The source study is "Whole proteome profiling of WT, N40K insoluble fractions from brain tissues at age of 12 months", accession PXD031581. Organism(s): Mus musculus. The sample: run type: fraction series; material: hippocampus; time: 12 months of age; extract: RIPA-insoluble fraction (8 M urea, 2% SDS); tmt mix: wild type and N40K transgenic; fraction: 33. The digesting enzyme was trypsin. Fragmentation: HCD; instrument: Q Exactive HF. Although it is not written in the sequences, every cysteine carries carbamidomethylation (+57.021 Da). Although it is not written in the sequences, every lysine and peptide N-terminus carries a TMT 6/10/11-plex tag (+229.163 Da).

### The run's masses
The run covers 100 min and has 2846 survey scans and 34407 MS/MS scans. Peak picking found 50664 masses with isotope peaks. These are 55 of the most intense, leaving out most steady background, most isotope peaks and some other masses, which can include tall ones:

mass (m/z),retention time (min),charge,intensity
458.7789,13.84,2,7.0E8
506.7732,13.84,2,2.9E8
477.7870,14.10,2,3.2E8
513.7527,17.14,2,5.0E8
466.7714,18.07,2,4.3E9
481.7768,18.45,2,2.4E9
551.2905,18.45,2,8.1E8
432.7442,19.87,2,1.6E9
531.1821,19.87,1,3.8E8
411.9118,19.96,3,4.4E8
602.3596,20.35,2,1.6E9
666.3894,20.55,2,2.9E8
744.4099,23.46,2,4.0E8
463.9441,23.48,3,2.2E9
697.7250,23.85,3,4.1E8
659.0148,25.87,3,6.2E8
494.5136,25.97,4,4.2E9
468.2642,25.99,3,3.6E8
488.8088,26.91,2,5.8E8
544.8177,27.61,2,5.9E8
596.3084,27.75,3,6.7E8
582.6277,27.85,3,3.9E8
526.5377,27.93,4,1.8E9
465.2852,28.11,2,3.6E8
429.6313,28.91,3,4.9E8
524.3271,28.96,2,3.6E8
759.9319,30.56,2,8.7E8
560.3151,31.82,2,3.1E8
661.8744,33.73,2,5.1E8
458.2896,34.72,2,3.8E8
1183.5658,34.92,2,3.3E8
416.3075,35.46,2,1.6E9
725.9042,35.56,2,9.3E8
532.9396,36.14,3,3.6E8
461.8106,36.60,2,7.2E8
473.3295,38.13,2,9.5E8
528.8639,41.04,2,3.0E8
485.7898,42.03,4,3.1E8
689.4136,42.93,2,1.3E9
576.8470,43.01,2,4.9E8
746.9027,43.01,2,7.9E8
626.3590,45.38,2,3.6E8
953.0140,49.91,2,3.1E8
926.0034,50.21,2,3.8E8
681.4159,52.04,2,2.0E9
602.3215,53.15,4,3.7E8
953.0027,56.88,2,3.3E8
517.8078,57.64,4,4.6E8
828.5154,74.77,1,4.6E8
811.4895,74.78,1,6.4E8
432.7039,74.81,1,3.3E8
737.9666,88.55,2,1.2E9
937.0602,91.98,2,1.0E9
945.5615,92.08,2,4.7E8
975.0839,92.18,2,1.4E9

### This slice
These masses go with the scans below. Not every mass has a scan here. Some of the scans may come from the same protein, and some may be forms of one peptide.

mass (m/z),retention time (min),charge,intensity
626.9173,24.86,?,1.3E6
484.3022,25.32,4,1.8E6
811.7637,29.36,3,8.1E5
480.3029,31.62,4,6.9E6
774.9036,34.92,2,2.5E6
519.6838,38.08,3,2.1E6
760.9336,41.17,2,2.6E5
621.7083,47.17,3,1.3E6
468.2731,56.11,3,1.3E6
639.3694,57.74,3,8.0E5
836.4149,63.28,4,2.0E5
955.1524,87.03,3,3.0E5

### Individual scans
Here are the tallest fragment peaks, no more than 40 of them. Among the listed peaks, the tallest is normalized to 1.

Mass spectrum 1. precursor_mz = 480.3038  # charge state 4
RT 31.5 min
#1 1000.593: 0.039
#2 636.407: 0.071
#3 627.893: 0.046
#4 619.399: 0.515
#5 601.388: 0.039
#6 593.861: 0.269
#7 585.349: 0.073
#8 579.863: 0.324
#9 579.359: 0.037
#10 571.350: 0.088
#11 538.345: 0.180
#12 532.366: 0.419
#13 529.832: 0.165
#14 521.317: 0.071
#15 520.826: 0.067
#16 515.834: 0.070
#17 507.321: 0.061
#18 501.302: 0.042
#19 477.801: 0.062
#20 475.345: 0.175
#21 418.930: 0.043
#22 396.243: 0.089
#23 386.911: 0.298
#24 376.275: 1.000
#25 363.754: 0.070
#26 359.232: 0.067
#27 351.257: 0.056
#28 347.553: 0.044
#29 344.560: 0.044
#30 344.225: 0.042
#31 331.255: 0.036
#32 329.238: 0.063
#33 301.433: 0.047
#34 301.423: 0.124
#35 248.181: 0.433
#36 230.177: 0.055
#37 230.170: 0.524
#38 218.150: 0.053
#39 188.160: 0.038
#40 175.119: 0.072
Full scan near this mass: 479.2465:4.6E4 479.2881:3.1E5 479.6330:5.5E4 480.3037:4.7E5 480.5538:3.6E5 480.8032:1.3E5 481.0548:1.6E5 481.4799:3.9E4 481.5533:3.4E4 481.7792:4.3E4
Fragment annotation:
- 376.275: y1
- 475.345: y2
- 532.366: y3
- 619.399: y4
- 529.832: b5(2+)
- 593.861: b6(2+)
- 396.243: b6(3+)
- 601.388: y4-H2O
- 363.754: b2-NH3(2+)
- 477.801: b4-NH3(2+)
- 520.826: b5-H2O(2+)
- 521.317: b5-NH3(2+)
- 585.349: b6-NH3(2+)
- 230.170: whole tag
Putative peptide: KRPMSQISGVK
Confidence in the match: firm, 99%

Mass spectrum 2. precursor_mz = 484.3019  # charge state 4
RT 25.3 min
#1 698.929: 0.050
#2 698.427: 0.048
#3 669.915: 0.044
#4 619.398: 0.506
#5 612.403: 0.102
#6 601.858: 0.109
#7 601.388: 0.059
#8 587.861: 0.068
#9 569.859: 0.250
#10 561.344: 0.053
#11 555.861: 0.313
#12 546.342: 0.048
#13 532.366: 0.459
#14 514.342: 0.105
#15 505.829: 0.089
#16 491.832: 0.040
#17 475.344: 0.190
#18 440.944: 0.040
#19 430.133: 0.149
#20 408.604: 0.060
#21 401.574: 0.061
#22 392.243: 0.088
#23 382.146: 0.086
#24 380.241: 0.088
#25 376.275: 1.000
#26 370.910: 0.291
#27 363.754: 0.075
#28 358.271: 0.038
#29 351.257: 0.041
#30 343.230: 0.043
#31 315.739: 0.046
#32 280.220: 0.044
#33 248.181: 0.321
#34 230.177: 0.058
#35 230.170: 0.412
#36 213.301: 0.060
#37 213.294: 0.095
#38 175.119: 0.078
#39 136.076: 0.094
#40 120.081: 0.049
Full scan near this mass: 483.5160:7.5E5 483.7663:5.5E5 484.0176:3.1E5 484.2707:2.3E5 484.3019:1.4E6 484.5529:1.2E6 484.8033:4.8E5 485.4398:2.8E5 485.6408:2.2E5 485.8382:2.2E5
Relative to scan 1, the neutral mass is about 15.99 Da heavier. Shared peaks include that scan's y1, y2, y3 and y4. Moved by the same mass, divided by the ion's charge: that scan's b6(2+) to 601.858, b6(3+) to 401.574.
Fragment annotation:
- 376.275: y1
- 475.344: y2
- 532.366: y3
- 619.398: y4
- 601.858: b6(2+)
- 401.574: b6(3+)
- 601.388: y4-H2O
- 363.754: b2-NH3(2+)
- 230.170: whole tag
Putative peptide: KRPM(+15.99)SQISGVK
Confidence in the match: firm, 99%

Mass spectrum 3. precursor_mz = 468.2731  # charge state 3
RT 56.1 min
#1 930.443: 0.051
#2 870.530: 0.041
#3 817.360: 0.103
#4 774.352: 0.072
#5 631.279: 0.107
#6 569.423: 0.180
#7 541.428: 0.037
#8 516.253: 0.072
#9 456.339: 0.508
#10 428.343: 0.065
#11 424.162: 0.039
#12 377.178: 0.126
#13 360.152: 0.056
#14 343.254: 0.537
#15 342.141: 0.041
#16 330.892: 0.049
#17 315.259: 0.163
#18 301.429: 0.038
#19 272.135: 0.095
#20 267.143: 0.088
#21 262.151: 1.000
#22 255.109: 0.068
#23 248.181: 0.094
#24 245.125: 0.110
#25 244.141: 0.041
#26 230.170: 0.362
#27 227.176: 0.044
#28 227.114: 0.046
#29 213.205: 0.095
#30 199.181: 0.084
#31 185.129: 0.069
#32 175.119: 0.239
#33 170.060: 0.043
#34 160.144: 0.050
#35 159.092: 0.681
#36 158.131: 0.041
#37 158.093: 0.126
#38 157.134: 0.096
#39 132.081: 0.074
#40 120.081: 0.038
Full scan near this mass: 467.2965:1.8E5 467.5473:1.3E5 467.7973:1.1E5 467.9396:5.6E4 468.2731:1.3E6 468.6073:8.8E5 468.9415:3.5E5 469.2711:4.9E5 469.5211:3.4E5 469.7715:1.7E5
Fragment annotation:
- 175.119: y1
- 262.151: y2
- 377.178: y3
- 267.143: y4(2+)
- 343.254: b1
- 456.339: b2
- 569.423: b3
- 870.530: b5
- 158.093: y1-NH3
- 244.141: y2-H2O
- 245.125: y2-NH3
- 360.152: y3-NH3
- 516.253: y4-NH3
- 631.279: y5-NH3
- 817.360: y6-NH3
- 930.443: y7-NH3
- 315.259: a1
- 428.343: a2
- 541.428: a3
- 199.181: internal LL-CO
- 227.176: internal LL
- 272.135: internal DR
- 159.092: Imm-W
- 230.170: whole tag
Putative peptide: LLLWDRDSR
Confidence in the match: firm, 99%

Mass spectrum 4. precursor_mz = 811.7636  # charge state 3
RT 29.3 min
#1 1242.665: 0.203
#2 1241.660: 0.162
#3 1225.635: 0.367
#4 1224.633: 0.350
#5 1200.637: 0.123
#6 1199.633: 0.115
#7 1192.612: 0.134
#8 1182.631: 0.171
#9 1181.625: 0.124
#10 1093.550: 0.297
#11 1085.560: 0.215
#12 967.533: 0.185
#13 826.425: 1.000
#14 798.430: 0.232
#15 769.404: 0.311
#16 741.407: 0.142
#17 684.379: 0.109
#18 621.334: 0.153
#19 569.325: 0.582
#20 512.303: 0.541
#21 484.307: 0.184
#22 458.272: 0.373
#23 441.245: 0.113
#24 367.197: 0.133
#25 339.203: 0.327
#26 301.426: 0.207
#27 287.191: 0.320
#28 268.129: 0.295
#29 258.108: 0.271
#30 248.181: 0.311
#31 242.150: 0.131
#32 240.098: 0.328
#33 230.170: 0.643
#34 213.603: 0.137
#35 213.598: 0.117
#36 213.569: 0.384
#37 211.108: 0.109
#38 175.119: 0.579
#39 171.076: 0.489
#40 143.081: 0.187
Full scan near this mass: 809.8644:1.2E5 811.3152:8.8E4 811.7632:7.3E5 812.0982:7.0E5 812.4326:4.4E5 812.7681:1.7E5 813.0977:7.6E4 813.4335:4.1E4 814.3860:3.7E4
Fragment annotation:
- 175.119: y1
- 458.272: y4
- 1241.660: y12
- 621.334: y12(2+)
- 287.191: b1
- 512.303: b3
- 569.325: b4
- 769.404: b6
- 826.425: b7
- 1093.550: b10
- 1192.612: b11
- 441.245: y4-NH3
- 684.379: y6-NH3
- 967.533: y9-NH3
- 1224.633: y12-NH3
- 484.307: a3
- 741.407: a6
- 798.430: a7
- 143.081: internal GP(+15.99)-CO
- 171.076: internal GP(+15.99)
- 211.108: internal PP(+15.99)
- 240.098: internal GP(+15.99)S-H2O
- 258.108: internal GP(+15.99)S
- 268.129: internal GPP(+15.99)
- 367.197: internal PP(+15.99)GV
- 230.170: whole tag
- 1225.635: y12-NH3 iso1
- 1242.665: y12 iso1
Putative peptide: GPQGP(+15.99)SGPP(+15.99)GVP(+15.99)GSP(+15.99)GLSRP(+15.99)GLR
Confidence in the match: speculative, 35%
Also possible: another sequence or form [fair, 65%]

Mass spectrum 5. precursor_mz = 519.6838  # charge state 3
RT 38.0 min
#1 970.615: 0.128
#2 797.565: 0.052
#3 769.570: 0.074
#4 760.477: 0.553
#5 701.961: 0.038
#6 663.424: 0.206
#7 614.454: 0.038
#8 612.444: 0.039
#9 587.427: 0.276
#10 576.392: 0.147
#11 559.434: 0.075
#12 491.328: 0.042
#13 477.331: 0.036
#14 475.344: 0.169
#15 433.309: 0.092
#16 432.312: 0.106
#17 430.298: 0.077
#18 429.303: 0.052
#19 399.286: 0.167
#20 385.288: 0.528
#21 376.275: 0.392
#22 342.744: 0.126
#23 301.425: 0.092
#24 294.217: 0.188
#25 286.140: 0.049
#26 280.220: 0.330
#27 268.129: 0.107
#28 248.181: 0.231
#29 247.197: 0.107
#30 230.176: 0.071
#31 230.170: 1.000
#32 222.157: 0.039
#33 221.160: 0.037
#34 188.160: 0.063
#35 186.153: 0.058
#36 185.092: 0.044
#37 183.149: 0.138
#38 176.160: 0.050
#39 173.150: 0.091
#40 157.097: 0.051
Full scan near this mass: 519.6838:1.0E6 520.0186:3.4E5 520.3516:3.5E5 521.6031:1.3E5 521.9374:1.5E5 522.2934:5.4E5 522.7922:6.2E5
Fragment annotation:
- 376.275: y1
- 475.344: y2
- 576.392: y3
- 663.424: y4
- 760.477: y5
- 970.615: y7
- 587.427: b1
- 294.217: b1(2+)
- 342.744: b2(2+)
- 797.565: b3
- 399.286: b3(2+)
- 491.328: b5(2+)
- 559.434: a1
- 769.570: a3
- 157.097: internal PS-CO
- 185.092: internal PS
- 268.129: internal PST-H2O
- 286.140: internal PST
- 230.170: whole tag
Putative peptide: KPIPSTVK
Confidence in the match: firm, 99%

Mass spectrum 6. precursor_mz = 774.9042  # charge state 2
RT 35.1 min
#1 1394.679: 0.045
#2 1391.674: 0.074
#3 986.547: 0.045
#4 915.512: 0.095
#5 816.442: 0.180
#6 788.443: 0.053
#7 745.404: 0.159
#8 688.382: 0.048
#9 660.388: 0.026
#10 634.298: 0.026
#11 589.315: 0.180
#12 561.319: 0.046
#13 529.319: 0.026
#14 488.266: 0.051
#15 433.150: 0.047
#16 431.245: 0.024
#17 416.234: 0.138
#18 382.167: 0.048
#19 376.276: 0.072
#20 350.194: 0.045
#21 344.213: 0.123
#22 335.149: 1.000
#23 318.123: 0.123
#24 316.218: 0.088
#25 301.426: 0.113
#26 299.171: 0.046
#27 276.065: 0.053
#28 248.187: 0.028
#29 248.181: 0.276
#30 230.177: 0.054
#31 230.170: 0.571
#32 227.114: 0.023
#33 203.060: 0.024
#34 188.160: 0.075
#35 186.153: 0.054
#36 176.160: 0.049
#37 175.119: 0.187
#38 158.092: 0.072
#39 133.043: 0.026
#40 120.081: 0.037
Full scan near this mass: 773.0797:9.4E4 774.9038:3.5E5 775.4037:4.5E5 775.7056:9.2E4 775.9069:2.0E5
Fragment annotation:
- 175.119: y1
- 335.149: y2
- 634.298: y5
- 344.213: b1
- 431.245: b2
- 488.266: b3
- 589.315: b4
- 688.382: b5
- 745.404: b6
- 816.442: b7
- 915.512: b8
- 986.547: b9
- 158.092: y1-NH3
- 318.123: y2-NH3
- 433.150: y3-NH3
- 316.218: a1
- 561.319: a4
- 660.388: a5
- 788.443: a7
- 276.065: internal DC
- 299.171: internal GAVA
- 133.043: Imm-C(cam)
- 230.170: whole tag
Putative peptide: NSGTVGAVALDCR
Confidence in the match: firm, 99%

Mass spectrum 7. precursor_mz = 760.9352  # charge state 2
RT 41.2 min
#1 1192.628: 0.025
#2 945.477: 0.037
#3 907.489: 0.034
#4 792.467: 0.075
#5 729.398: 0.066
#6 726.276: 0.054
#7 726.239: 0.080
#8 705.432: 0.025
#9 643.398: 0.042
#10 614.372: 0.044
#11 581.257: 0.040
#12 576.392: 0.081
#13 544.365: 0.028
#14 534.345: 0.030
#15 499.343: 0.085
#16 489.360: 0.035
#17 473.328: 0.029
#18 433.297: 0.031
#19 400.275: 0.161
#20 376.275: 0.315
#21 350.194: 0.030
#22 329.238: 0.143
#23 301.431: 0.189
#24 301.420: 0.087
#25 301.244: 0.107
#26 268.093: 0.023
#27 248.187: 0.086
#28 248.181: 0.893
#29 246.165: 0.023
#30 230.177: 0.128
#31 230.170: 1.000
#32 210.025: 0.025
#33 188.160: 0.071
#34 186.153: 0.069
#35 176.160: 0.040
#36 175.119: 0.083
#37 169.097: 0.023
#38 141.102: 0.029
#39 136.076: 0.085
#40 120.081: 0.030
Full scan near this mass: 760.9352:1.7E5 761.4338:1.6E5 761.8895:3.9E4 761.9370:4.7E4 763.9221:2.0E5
Fragment annotation:
- 376.275: y1
- 489.360: y2
- 576.392: y3
- 705.432: y4
- 792.467: y5
- 907.489: y6
- 1192.628: y9
- 329.238: b1
- 400.275: b2
- 499.343: b3
- 614.372: b4
- 729.398: b5
- 945.477: b7
- 301.244: a1
- 230.170: whole tag
Putative peptide: VAVDDSESLK
Confidence in the match: firm, 99%

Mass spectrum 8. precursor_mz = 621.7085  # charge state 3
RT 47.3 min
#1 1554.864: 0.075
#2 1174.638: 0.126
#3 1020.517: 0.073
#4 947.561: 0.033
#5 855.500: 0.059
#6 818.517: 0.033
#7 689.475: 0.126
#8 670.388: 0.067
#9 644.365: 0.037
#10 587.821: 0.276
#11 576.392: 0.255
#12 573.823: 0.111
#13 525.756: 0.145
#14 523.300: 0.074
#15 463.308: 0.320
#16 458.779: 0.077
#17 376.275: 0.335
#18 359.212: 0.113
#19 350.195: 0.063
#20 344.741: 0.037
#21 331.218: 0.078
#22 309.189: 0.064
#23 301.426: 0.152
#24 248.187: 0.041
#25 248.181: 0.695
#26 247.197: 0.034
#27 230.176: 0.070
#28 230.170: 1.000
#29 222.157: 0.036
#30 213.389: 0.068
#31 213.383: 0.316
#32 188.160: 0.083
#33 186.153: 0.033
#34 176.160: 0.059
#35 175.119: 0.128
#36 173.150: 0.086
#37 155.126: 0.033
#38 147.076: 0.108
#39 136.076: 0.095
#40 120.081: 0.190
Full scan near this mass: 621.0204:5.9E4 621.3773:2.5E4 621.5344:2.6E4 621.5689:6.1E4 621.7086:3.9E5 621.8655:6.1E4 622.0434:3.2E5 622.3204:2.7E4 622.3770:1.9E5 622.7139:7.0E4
Fragment annotation:
- 376.275: y1
- 463.308: y2
- 576.392: y3
- 689.475: y4
- 818.517: y5
- 947.561: y6
- 359.212: b1
- 458.779: b4(2+)
- 523.300: b5(2+)
- 1174.638: b6
- 587.821: b6(2+)
- 644.365: b7(2+)
- 331.218: a1
- 230.170: whole tag
Putative peptide: EKAEEELLSK
Confidence in the match: firm, 99%

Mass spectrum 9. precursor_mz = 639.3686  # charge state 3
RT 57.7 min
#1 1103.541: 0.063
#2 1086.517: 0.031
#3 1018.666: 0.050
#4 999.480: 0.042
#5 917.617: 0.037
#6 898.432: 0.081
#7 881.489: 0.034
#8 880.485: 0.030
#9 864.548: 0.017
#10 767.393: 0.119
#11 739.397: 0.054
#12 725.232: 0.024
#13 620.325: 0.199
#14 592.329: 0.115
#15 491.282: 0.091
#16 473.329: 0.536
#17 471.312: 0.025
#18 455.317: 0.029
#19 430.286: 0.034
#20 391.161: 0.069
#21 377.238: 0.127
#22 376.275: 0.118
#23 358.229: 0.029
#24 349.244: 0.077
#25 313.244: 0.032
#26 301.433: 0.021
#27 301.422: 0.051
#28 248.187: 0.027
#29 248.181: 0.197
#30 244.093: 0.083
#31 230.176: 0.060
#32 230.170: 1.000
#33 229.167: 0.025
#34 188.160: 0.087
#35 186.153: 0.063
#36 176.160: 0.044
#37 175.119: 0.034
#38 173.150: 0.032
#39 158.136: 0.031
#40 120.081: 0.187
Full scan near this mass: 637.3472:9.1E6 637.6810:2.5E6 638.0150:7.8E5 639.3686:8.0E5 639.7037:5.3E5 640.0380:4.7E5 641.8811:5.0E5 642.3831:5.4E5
Fragment annotation:
- 376.275: y1
- 473.329: y2
- 917.617: y4
- 1018.666: y5
- 377.238: b1
- 491.282: b2
- 620.325: b3
- 767.393: b4
- 898.432: b5
- 999.480: b6
- 1086.517: b7
- 455.317: y2-H2O
- 349.244: a1
- 592.329: a3
- 739.397: a4
- 244.093: internal NE
- 391.161: internal NEF
- 120.081: Imm-F
- 230.170: whole tag
Putative peptide: FNEFMTSKPK
Confidence in the match: firm, 99%

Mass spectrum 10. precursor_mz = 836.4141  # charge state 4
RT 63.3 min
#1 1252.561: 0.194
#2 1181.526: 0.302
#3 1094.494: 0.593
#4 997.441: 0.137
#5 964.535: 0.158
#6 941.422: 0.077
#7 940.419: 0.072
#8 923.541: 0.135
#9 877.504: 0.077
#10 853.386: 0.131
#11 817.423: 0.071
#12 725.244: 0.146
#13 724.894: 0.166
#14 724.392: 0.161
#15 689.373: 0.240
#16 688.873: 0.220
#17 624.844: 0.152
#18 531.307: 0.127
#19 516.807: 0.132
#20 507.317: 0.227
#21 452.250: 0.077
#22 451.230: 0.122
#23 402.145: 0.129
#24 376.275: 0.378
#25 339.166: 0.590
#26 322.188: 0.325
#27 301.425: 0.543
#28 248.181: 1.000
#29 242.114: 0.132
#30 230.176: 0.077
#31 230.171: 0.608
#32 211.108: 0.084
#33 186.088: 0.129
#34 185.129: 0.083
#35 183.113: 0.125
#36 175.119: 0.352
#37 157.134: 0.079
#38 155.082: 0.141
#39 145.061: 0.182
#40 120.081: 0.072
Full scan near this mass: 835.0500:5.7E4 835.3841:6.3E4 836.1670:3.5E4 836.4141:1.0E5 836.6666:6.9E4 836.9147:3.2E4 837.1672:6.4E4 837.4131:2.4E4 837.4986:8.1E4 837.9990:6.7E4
Fragment annotation:
- 175.119: y1
- 322.188: y2
- 451.230: y3
- 853.386: y6
- 940.419: y7
- 997.441: y8
- 1094.494: y9
- 1181.526: y10
- 1252.561: y11
- 186.088: internal GAG
- 242.114: internal SPG
- 402.145: internal PGSC
- 120.081: Imm-F
- 230.171: whole tag
- 941.422: y7 iso1
Putative peptide: GFSFIMFTSAGSEGAGQALASPGSCLEEFR isolated at M+2
Confidence in the match: good, 85%
Also possible: another sequence or form [speculative, 15%]

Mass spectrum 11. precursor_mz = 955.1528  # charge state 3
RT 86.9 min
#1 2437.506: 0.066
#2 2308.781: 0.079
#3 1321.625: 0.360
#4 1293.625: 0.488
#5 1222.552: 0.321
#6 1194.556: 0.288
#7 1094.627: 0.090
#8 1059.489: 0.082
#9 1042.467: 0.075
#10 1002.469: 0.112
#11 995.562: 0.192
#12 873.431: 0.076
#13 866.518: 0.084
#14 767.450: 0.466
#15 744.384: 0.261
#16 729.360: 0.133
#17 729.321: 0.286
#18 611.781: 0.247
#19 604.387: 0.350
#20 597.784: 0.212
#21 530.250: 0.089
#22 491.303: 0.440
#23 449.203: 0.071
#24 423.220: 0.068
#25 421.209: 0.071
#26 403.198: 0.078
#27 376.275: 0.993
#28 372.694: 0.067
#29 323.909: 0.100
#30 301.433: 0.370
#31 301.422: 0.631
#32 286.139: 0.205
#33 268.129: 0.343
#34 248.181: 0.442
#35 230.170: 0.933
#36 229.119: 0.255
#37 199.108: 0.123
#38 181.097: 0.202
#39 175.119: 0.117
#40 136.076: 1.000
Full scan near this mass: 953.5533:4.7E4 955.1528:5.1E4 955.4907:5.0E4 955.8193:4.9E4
Fragment annotation:
- 376.275: y1
- 491.303: y2
- 604.387: y3
- 767.450: y4
- 866.518: y5
- 995.562: y6
- 1094.627: y7
- 744.384: b4
- 372.694: b4(2+)
- 873.431: b5
- 1002.469: b6
- 1059.489: b7
- 530.250: b7(2+)
- 1222.552: b8
- 611.781: b8(2+)
- 1321.625: b9
- 1042.467: b7-NH3
- 1194.556: a8
- 1293.625: a9
- 181.097: internal PT-H2O
- 199.108: internal PT
- 229.119: internal VE
- 268.129: internal PTS-H2O
- 286.139: internal PTS
- 449.203: internal EGYV
- 136.076: Imm-Y
- 230.170: whole tag
Putative peptide: RNEDEEGYVPTSYVEVYLDK
Confidence in the match: firm, 99%

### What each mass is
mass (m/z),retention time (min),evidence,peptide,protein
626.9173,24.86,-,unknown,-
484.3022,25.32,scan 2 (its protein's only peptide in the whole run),KRPM(+15.99)SQISGVK,Pde4d (rests on one peptide)
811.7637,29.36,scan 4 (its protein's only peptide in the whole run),GPQGP(+15.99)SGPP(+15.99)GVP(+15.99)GSP(+15.99)GLSRP(+15.99)GLR (only a guess),"Col4a3, if the peptide is right (rests on one peptide)"
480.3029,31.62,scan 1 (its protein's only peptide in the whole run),KRPMSQISGVK,Pde4d (rests on one peptide)
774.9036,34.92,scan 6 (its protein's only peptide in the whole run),NSGTVGAVALDCR,Asrgl1 (rests on one peptide)
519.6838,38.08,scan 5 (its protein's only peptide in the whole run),KPIPSTVK,Col4a3 (rests on one peptide)
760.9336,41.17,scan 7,VAVDDSESLK,Usp34
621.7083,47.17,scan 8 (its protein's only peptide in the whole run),EKAEEELLSK,Map7d2 (rests on one peptide)
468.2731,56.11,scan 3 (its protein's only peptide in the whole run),LLLWDRDSR,Btbd9 (rests on one peptide)
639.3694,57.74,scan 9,FNEFMTSKPK,Fnbp1
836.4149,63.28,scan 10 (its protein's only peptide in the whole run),GFSFIMFTSAGSEGAGQALASPGSCLEEFR isolated at M+2,Col4a3 (rests on one peptide)
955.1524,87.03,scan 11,RNEDEEGYVPTSYVEVYLDK,Fnbp1

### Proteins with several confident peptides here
- Scans 5 and 10: 2 peptides of Collagen alpha-3(IV) chain (Col4a3, Q9QZS0). These scans cover residues 1579-1608 and 1643-1650 of its 1669 residues. Scan 4 may belong here too.
- Scans 9 and 11: 2 peptides of Formin-binding protein 1 (Fnbp1, Q80TY0). These scans cover residues 370-379 and 592-611 of its 616 residues.